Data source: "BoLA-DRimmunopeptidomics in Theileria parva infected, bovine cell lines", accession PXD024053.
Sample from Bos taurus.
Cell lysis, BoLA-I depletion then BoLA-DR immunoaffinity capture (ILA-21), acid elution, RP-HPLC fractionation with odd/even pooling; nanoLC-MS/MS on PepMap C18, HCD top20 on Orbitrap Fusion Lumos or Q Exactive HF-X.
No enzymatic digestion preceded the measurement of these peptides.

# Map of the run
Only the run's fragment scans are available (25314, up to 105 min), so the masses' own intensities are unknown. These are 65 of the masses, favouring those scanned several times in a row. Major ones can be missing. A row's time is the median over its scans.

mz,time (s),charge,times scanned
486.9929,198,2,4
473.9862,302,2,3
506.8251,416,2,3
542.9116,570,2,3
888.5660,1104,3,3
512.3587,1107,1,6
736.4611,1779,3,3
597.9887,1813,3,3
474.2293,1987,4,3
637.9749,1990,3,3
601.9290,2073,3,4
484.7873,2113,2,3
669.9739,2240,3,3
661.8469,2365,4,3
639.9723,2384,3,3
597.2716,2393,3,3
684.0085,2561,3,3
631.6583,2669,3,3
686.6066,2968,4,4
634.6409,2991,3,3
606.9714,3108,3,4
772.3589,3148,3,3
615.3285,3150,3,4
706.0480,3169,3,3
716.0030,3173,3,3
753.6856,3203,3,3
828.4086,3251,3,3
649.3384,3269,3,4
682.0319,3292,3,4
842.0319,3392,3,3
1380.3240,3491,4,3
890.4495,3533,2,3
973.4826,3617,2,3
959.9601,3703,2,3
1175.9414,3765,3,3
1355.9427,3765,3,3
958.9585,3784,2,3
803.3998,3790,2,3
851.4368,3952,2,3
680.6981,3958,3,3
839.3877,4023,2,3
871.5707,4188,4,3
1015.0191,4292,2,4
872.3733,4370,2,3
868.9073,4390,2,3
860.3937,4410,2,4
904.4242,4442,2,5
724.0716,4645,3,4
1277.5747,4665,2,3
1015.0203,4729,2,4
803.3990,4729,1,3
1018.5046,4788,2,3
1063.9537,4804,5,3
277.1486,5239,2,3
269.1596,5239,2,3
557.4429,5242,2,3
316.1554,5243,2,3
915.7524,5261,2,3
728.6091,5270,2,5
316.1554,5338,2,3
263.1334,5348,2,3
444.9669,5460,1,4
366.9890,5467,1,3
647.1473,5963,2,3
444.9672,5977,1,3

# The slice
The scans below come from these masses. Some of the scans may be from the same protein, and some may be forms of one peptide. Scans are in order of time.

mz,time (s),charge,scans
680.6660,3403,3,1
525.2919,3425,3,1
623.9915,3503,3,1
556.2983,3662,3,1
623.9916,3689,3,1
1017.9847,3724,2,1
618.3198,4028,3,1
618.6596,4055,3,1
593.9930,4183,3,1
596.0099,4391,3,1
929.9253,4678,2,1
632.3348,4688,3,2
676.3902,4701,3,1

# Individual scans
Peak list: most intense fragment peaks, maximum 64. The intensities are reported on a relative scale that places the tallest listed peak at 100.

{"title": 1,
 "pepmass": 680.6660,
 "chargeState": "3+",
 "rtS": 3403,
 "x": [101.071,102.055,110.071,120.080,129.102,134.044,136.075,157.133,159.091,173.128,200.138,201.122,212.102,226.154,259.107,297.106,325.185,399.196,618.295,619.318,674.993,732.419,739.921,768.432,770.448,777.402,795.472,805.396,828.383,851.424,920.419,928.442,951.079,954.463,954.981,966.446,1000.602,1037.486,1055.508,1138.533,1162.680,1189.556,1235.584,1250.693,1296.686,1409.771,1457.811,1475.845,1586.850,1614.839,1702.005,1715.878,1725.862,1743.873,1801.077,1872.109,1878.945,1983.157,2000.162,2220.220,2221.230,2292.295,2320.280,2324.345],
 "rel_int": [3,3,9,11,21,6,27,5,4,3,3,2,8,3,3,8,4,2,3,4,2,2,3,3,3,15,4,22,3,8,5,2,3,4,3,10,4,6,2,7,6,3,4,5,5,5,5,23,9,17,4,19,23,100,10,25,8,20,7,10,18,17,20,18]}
Ions assigned: b15 at 1743.873 | imm(Y) at 136.075 | b15-18 at 1725.862 | b6 at 805.396 | a15 at 1715.878 | b14 at 1614.839 | a6 at 777.402 | y8 at 966.446 | y2 at 297.106 | y7 at 851.424 | y10 at 1138.533 | y1 at 134.044 | y9 at 1037.486 | a2 at 157.133 | imm(W) at 159.091 | b5 at 619.318 | y11 at 1235.584 | imm(E) at 102.055 | y11^2 at 618.295 | b10 at 1189.556 | precursor-17^3 at 674.993
Assignment: AIDRYWPTADGRLVEYD - confident
Source protein: Spermine synthase (SMS, Q3SZA5)

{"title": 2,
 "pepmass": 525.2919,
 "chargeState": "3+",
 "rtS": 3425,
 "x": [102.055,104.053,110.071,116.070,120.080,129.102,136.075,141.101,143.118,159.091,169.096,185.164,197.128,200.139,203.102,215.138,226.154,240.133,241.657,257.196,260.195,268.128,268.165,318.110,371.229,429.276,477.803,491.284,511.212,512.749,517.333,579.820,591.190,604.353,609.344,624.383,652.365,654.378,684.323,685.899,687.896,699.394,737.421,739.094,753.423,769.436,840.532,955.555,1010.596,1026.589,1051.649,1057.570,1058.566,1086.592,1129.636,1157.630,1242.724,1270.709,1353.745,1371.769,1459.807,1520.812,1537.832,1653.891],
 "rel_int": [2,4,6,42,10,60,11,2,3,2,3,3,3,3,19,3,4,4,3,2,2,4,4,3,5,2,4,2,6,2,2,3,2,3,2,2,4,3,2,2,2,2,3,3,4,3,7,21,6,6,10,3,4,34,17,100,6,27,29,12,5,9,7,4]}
Ions assigned: b10 at 1157.630 | y1 at 116.070 | b9 at 1086.592 | b12-18 at 1353.745 | b11 at 1270.709 | b8 at 955.555 | y2 at 203.102 | a10 at 1129.636 | b12 at 1371.769 | b7 at 840.532 | a11 at 1242.724 | b3 at 371.229 | b2-18 at 240.133 | imm(M) at 104.053 | internal TL-18 at 197.128 | internal TL at 215.138 | internal DMA at 318.110 | imm(E) at 102.055
Assignment: KEIRTLVDMALTSP - confident
Source protein: C-Maf inducing protein (CMIP, F1N6D6)

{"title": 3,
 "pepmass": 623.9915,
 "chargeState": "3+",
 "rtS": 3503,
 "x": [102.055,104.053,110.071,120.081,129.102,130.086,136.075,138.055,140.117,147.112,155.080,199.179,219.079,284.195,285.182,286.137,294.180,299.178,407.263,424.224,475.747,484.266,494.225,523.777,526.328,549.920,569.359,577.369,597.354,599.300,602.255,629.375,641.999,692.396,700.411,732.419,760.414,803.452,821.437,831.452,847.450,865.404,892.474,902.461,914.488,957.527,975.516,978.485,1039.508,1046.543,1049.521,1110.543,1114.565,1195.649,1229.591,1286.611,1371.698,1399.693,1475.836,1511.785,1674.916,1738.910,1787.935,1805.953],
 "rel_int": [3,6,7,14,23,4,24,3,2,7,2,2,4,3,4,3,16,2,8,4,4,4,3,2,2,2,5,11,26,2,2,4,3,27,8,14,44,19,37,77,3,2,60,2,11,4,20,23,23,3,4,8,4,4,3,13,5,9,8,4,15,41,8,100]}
Ions assigned: b7 at 831.452 | y8 at 892.474 | b6 at 760.414 | y15 at 1738.910 | y7 at 821.437 | y6 at 692.396 | b5 at 597.354 | imm(Y) at 136.075 | y1-18 at 129.102 | y9 at 1039.508 | b8 at 978.485 | y9-64 at 975.516 | a7 at 803.452 | y2 at 294.180 | y15-64 at 1674.916 | imm(F) at 120.081 | a6 at 732.419 | b12-64 at 1286.611 | y5 at 577.369 | b8-64 at 914.488 | b13-64 at 1399.693 | internal PRVIYA at 700.411 | y10 at 1110.543 | y3 at 407.263 | y1 at 147.112 | imm(M) at 104.053 | a5 at 569.359 | internal AM(+15.99) at 219.079 | b9 at 1049.521 | b4 at 484.266 | y1-17 at 130.086 | internal PRVIY at 629.375 | b10-64 at 1114.565 | b11-64 at 1229.591 | imm(E) at 102.055 | y10-64 at 1046.543 | internal DGL at 286.137 | internal GLL at 284.195 | b5^2 at 299.178
Assignment: MPRVIYAM(+15.99)AEDGLLFK - confident
Source protein: Solute carrier family 7 member 1 (SLC7A1, F1N5P6)

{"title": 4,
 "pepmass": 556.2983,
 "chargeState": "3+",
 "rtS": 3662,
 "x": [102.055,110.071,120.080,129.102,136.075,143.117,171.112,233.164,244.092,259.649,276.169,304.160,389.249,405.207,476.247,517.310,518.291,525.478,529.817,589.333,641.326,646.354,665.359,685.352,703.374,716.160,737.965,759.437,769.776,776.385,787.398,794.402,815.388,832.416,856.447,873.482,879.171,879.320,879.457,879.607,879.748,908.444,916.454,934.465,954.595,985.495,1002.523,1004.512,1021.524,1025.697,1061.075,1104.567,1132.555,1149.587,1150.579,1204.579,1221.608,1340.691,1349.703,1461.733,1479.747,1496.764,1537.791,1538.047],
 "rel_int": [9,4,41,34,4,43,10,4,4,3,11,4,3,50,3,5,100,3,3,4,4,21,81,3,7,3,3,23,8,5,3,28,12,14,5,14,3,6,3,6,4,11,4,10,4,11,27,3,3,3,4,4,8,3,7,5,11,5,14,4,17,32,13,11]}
Ions assigned: y4 at 518.291 | y5 at 665.359 | y3 at 405.207 | a2 at 143.117 | imm(F) at 120.080 | y12 at 1496.764 | y6 at 794.402 | b9 at 1002.523 | b7 at 759.437 | b6 at 646.354 | y12-17 at 1479.747 | b8 at 873.482 | y11 at 1349.703 | y10 at 1221.608 | y7 at 908.444 | b9-17 at 985.495 | internal FK at 276.169 | b2 at 171.112 | imm(E) at 102.055 | b10-17 at 1132.555 | y9 at 1150.579 | b5 at 517.310 | y6-18 at 776.385 | b8-17 at 856.447 | y10-17 at 1204.579 | internal NE at 244.092 | y2 at 304.160 | b10 at 1149.587 | y4^2 at 259.649 | y8 at 1021.524 | internal FKAE at 476.247
Assignment: GIFKAELNEFLTRE - confident
Source protein: Small ribosomal subunit protein uS3 (RPS3, Q3T169)

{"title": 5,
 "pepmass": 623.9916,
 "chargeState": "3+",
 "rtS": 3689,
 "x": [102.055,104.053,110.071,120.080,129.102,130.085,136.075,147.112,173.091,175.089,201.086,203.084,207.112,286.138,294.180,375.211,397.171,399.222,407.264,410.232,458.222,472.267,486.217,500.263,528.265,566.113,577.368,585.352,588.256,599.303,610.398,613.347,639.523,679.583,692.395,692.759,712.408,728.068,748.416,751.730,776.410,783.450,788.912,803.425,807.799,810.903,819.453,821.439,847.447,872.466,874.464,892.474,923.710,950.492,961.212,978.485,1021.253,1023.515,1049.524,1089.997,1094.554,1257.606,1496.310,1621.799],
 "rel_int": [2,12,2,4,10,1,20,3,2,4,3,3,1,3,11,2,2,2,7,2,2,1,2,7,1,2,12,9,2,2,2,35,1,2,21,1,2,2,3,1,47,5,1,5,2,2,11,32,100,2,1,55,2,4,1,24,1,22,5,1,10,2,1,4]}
Same precursor as scan 3, but 3 min later. A modification may sit on another residue here, which would move the fragments between the two sites. Shared peaks include that scan's b9, y1, y2, y3, y5, y6, y7 and y8.
Ions assigned: b7 at 847.447 | y8 at 892.474 | b6 at 776.410 | b5 at 613.347 | y7 at 821.439 | b8 at 978.485 | y9 at 1023.515 | y6 at 692.395 | imm(Y) at 136.075 | y5 at 577.368 | imm(M) at 104.053 | y2 at 294.180 | a7 at 819.453 | y1-18 at 129.102 | y10 at 1094.554 | a5 at 585.352 | y3 at 407.264 | b4 at 500.263 | b7-64 at 783.450 | y7-18 at 803.425 | b9 at 1049.524 | imm(F) at 120.080 | a8 at 950.492 | internal AM-28 at 175.089 | y1 at 147.112 | internal AE at 201.086 | internal AM at 203.084 | internal DGL at 286.138 | a6 at 748.416 | imm(E) at 102.055 | internal DGLL at 399.222 | y11 at 1257.606 | internal AE-28 at 173.091 | b6-64 at 712.408 | a4 at 472.267 | y1-17 at 130.085 | y8-18 at 874.464
Assignment: M(+15.99)PRVIYAMAEDGLLFK - confident
Source protein: Solute carrier family 7 member 1 (SLC7A1, F1N5P6)

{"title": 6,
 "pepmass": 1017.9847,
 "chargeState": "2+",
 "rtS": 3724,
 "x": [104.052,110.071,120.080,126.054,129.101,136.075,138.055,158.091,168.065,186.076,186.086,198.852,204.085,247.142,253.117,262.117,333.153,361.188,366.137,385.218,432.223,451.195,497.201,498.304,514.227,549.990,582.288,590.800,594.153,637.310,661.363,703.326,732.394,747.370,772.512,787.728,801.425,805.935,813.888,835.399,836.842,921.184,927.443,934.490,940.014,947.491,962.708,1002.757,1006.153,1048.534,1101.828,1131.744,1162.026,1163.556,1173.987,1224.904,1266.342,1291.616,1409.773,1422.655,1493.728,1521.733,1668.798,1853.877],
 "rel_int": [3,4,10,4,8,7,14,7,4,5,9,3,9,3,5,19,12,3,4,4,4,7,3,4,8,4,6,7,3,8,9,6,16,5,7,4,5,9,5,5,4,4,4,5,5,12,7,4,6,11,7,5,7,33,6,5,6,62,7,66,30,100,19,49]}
Ions assigned: b13 at 1521.733 | b12 at 1422.655 | b11 at 1291.616 | b16 at 1853.877 | b10 at 1163.556 | a13 at 1493.728 | b14 at 1668.798 | internal FN at 262.117 | b6 at 732.394 | b8 at 947.491 | internal FNA at 333.153 | b9 at 1048.534 | imm(F) at 120.080 | internal NA at 186.086 | b5 at 661.363 | y4 at 514.227 | b11-18^2 at 637.310 | internal NA-28 at 158.091 | imm(Y) at 136.075 | b10^2 at 582.288 | b12-17^2 at 703.326 | y2 at 253.117 | b7-18 at 801.425 | b16^2 at 927.443 | b4 at 498.304 | internal VFNA at 432.223 | b3 at 385.218 | y4-17 at 497.201 | internal VF at 247.142 | internal VFN at 361.188 | imm(M) at 104.052
Assignment: LDRIYASQTDQMVFNAY - confident
Source protein: Charged multivesicular body protein 7 (CHMP7, A6H704)

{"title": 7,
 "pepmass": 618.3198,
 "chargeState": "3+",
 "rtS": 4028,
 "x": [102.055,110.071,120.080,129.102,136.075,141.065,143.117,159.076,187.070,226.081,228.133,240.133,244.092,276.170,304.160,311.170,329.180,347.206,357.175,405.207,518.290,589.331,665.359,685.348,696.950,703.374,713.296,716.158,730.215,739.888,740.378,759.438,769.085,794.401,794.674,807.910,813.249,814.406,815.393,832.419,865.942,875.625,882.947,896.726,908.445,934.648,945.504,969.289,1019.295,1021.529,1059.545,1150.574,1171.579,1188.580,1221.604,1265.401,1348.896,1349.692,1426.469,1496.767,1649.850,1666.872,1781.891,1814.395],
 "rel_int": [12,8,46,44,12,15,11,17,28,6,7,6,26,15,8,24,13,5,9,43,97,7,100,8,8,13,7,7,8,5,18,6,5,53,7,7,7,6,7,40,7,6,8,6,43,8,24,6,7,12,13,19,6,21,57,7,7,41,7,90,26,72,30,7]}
Relative to scan 4, this peptide measures about 186.06 Da heavier. Shared peaks include scan 4's y5, y6, y7, y8, y9, y10, y11 and y12. Moved by the same mass: that scan's b2 to 357.175 (b4 here), b5 to 703.374 (b7 here), b6 to 832.419 (b8 here), b7 to 945.504 (b9 here), b8 to 1059.545 (b10 here).
Ions assigned: y5 at 665.359 | y4 at 518.290 | y12 at 1496.767 | y14 at 1666.872 | y10 at 1221.604 | y6 at 794.401 | imm(F) at 120.080 | y3 at 405.207 | y7 at 908.445 | y11 at 1349.692 | b8 at 832.419 | y15 at 1781.891 | b2 at 187.070 | y14-17 at 1649.850 | b3 at 244.092 | b9 at 945.504 | b11 at 1188.580 | y9 at 1150.574 | y12-17^2 at 740.378 | a2 at 159.076 | internal FK at 276.170 | a4 at 329.180 | b7 at 703.374 | b10 at 1059.545 | imm(E) at 102.055 | y8 at 1021.529 | b4 at 357.175 | y2 at 304.160 | y15-17^2 at 882.947 | b8-17 at 815.393 | internal LN at 228.133 | b3-18 at 226.081 | b8-18 at 814.406 | internal FKA at 347.206 | y12-18^2 at 739.888
Assignment: ADGIFKAELNEFLTRE - confident
Source protein: Small ribosomal subunit protein uS3 (RPS3, Q3T169)

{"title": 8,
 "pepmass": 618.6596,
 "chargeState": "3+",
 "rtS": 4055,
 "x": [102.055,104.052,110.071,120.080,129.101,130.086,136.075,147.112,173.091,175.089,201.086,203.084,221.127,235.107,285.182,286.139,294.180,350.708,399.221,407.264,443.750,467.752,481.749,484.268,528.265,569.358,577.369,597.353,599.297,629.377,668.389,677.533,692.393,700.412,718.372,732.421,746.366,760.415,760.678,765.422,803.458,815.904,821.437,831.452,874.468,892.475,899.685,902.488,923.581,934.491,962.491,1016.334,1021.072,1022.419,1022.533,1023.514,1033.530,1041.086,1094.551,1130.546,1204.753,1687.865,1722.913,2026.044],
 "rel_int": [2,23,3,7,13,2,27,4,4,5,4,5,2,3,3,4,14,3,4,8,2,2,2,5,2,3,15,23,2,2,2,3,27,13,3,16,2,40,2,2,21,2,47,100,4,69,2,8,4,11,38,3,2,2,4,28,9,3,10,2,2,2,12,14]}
Relative to scan 3, the neutral mass is about 16.00 Da lighter. The peaks in common include scan 3's b7, y1, y2, y3, y5, y6, y7 and y8. Moved by the same mass: that scan's b8 to 962.491, b9 to 1033.530, y9 to 1023.514, y10 to 1094.551, y15 to 1722.913.
Ions assigned: b7 at 831.452 | y8 at 892.475 | y7 at 821.437 | b6 at 760.415 | b8 at 962.491 | y9 at 1023.514 | y6 at 692.393 | imm(Y) at 136.075 | imm(M) at 104.052 | b5 at 597.353 | a7 at 803.458 | a6 at 732.421 | y5 at 577.369 | y2 at 294.180 | y1-18 at 129.101 | internal PRVIYA at 700.412 | y15 at 1722.913 | a8 at 934.491 | y10 at 1094.551 | b9 at 1033.530 | y3 at 407.264 | imm(F) at 120.080 | internal AM-28 at 175.089 | b4 at 484.268 | internal AM at 203.084 | y8-18 at 874.468 | y1 at 147.112 | internal AE-28 at 173.091 | internal AE at 201.086 | internal DGL at 286.139 | internal DGLL at 399.221 | a5 at 569.358 | internal YA at 235.107 | b8^2 at 481.749 | internal PRVIY at 629.377 | imm(E) at 102.055 | y1-17 at 130.086
Assignment: MPRVIYAMAEDGLLFK - confident
Source protein: Solute carrier family 7 member 1 (SLC7A1, F1N5P6)

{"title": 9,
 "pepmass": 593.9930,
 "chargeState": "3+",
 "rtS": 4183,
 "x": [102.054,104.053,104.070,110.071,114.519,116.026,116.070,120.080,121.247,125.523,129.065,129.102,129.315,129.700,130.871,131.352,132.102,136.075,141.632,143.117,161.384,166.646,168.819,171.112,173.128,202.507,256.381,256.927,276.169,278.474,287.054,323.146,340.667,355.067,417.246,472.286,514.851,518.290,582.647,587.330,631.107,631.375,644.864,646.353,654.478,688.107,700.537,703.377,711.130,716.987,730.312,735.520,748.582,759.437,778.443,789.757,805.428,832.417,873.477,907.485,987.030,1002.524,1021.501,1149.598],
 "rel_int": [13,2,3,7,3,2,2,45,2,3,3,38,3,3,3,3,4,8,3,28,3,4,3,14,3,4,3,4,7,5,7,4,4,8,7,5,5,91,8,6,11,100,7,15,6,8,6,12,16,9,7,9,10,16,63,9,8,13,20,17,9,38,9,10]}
Compared with scan 4, this peptide measures about 113.08 Da heavier. Recurring here: that scan's b2, b6, b7, b8, b9 and b10. Moved by the same mass: that scan's y2 to 417.246 (y3 here), y3 to 518.290 (y4 here), y4 to 631.375 (y5 here), y5 to 778.443 (y6 here), y6 to 907.485 (y7 here).
Ions assigned: y5 at 631.375 | y4 at 518.290 | y6 at 778.443 | imm(F) at 120.080 | b9 at 1002.524 | a2 at 143.117 | b8 at 873.477 | y7 at 907.485 | b7 at 759.437 | b6 at 646.353 | b2 at 171.112 | imm(E) at 102.054 | b10 at 1149.598 | y13^2 at 805.428 | y3 at 417.246 | internal FK at 276.169 | y1 at 132.102
Assignment: GIFKAELNEFLTREL - confident
Source protein: Small ribosomal subunit protein uS3 (RPS3, Q3T169)

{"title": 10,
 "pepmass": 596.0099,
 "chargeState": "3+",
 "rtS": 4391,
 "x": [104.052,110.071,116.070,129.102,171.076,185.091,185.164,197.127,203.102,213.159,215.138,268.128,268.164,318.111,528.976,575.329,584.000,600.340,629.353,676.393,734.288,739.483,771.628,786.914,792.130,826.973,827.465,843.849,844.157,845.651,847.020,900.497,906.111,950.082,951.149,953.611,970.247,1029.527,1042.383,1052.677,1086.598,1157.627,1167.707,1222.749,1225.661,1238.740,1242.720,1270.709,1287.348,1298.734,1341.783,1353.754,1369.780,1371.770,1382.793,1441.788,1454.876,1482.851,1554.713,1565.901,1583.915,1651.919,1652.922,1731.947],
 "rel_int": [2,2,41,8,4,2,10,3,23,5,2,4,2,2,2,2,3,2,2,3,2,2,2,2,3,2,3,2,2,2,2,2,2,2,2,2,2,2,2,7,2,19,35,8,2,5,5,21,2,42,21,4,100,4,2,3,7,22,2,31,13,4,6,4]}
Against scan 2, this peptide measures about 212.15 Da heavier. Recurring here: that scan's y1 and y2. Moved by the same mass: scan 2's b7 to 1052.677 (b9 here), b8 to 1167.707 (b10 here), b9 to 1298.734 (b11 here), b10 to 1369.780 (b12 here), b12 to 1583.915 (b14 here).
Ions assigned: b12 at 1369.780 | b11 at 1298.734 | y1 at 116.070 | b10 at 1167.707 | b14-18 at 1565.901 | y2 at 203.102 | a12 at 1341.783 | b14 at 1583.915 | a2 at 185.164 | b9 at 1052.677 | b15-18 at 1652.922 | b2 at 213.159 | b15-17^2 at 827.465 | internal TL-18 at 197.127 | b12-18^2 at 676.393 | internal TL at 215.138 | internal DMA at 318.111 | b15-18^2 at 826.973 | y10-18 at 1029.527 | b6 at 739.483 | b8 at 953.611 | y2-18 at 185.091 | imm(M) at 104.052
Assignment: VLKEIRTLVDMALTSP - confident
Source protein: C-Maf inducing protein (CMIP, F1N6D6)

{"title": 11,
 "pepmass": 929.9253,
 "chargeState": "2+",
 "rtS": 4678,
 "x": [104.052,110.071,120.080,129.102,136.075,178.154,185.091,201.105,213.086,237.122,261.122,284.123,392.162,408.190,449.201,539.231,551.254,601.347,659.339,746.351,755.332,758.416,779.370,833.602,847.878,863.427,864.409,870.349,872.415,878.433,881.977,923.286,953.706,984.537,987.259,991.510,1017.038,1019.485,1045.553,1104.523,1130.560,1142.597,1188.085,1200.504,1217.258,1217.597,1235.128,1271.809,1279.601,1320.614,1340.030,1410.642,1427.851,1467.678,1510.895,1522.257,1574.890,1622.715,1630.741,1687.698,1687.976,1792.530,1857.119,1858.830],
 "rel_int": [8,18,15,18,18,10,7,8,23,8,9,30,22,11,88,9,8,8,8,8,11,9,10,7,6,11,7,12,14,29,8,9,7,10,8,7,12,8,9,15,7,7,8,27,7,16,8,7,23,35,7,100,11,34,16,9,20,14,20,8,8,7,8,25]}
Ions assigned: b12 at 1410.642 | y4 at 449.201 | y12 at 1320.614 | y13 at 1467.678 | internal PDA at 284.123 | b10 at 1200.504 | precursor at 1858.830 | internal PD at 213.086 | b3 at 392.162 | y14 at 1630.741 | imm(Y) at 136.075 | y11 at 1217.597 | imm(F) at 120.080 | y10 at 1104.523 | b14 at 1622.715 | b7 at 870.349 | b6 at 755.332 | internal PYF at 408.190 | internal PY at 261.122 | b4 at 539.231 | imm(M) at 104.052 | y6 at 659.339 | y2 at 237.122 | a2 at 201.105 | internal SP at 185.091 | y15^2 at 864.409
Assignment: MPYFCLDKDSPLPDAF - confident
Source protein: Solute carrier family 7 member 1 (SLC7A1, F1N5P6)

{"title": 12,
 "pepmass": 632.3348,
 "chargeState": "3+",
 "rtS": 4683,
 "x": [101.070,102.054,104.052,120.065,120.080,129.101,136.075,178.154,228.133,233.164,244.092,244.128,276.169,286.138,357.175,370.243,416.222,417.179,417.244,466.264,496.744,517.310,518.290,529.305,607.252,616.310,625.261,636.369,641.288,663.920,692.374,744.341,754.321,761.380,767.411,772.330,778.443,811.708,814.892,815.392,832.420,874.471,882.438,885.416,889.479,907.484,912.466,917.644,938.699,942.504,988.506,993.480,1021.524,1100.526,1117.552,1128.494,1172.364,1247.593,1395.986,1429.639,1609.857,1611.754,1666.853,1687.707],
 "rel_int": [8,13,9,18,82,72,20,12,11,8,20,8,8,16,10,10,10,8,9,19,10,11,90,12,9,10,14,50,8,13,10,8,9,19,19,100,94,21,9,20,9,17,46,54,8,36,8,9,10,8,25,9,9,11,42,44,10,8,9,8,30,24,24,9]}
Against scan 9, this peptide measures about 115.03 Da heavier. Recurring here: that scan's y3, y4, y6 and y7. Moved by the same mass: scan 9's b2 to 286.138 (b3 here), b6 to 761.380 (b7 here), b7 to 874.471 (b8 here), b8 to 988.506 (b9 here), b9 to 1117.552 (b10 here).
Ions assigned: y6 at 778.443 | y4 at 518.290 | imm(F) at 120.080 | b15^2 at 882.438 | b10 at 1117.552 | y7 at 907.484 | y13 at 1609.857 | b9 at 988.506 | b7 at 761.380 | b8 at 874.471 | b3 at 286.138 | imm(E) at 102.054 | b10-17 at 1100.526 | internal ELN at 357.175 | y3 at 417.244 | y8 at 1021.524 | b11-17 at 1247.593 | y7-18 at 889.479
Assignment: DGIFKAELNEFLTREL - confident
Source protein: Small ribosomal subunit protein uS3 (RPS3, Q3T169)
Apparently also in the isolation window: KDMYSFLQDMGLKAFT, 3+, precursor 632.31. Ions: y1 at 120.065 | b2 at 244.128 | y4 at 466.264 | b5 at 625.261 | y6 at 636.369 | y7 at 767.411 | b6 at 772.330 | b7 at 885.416 | b9 at 1128.494 | b12 at 1429.639

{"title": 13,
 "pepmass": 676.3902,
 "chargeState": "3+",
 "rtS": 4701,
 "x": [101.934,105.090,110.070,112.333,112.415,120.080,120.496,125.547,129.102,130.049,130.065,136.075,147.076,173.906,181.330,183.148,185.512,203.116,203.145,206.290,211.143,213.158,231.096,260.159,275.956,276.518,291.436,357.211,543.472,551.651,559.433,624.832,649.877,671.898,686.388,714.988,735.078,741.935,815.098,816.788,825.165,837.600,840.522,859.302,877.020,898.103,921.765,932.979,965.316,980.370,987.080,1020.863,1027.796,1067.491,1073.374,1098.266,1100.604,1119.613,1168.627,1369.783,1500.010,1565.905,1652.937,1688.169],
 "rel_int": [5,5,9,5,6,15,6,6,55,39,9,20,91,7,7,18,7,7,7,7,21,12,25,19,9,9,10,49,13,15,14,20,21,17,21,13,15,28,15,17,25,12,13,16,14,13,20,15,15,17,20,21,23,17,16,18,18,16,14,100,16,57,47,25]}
Relative to scan 10, this peptide measures about 241.14 Da heavier. Recurring here: scan 10's b2 and b12. Moved by the same mass: scan 10's y1 to 357.211 (y3 here).
Ions assigned: b12 at 1369.783 | y1 at 147.076 | b14-18 at 1565.905 | y3 at 357.211 | b15-18 at 1652.937 | y1-17 at 130.049 | b13^2 at 741.935 | b11^2 at 649.877 | y2 at 260.159 | b7 at 840.522 | b2 at 213.158
Assignment: VLKEIRTLVDMALTSPLQ - fairly confident
Source protein: C-Maf inducing protein (CMIP, F1N6D6)

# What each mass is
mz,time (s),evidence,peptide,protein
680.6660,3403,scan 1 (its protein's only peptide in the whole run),AIDRYWPTADGRLVEYD,SMS (rests on one peptide)
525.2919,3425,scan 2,KEIRTLVDMALTSP,CMIP
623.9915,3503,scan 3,MPRVIYAM(+15.99)AEDGLLFK,SLC7A1
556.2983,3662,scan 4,GIFKAELNEFLTRE,RPS3
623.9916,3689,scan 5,M(+15.99)PRVIYAMAEDGLLFK,SLC7A1
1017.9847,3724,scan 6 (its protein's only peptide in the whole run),LDRIYASQTDQMVFNAY,CHMP7 (rests on one peptide)
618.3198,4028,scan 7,ADGIFKAELNEFLTRE,RPS3
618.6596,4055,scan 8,MPRVIYAMAEDGLLFK,SLC7A1
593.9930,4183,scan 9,GIFKAELNEFLTREL,RPS3
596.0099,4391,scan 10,VLKEIRTLVDMALTSP,CMIP
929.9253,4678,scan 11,MPYFCLDKDSPLPDAF,SLC7A1
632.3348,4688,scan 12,DGIFKAELNEFLTREL,RPS3
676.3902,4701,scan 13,VLKEIRTLVDMALTSPLQ,CMIP

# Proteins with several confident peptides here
- Scans 2, 10 and 13: 3 peptides of C-Maf inducing protein (CMIP, F1N6D6). These scans cover residues 195-212 of its 790 residues.
- Scans 3, 5, 8 and 11: 2 peptides of Solute carrier family 7 member 1 (SLC7A1, F1N5P6). These scans cover residues 312-327 and 358-373 of its 629 residues.
- Scans 4, 7, 9 and 12: 4 peptides of Small ribosomal subunit protein uS3 (RPS3, Q3T169). These scans cover residues 13-29 of its 243 residues.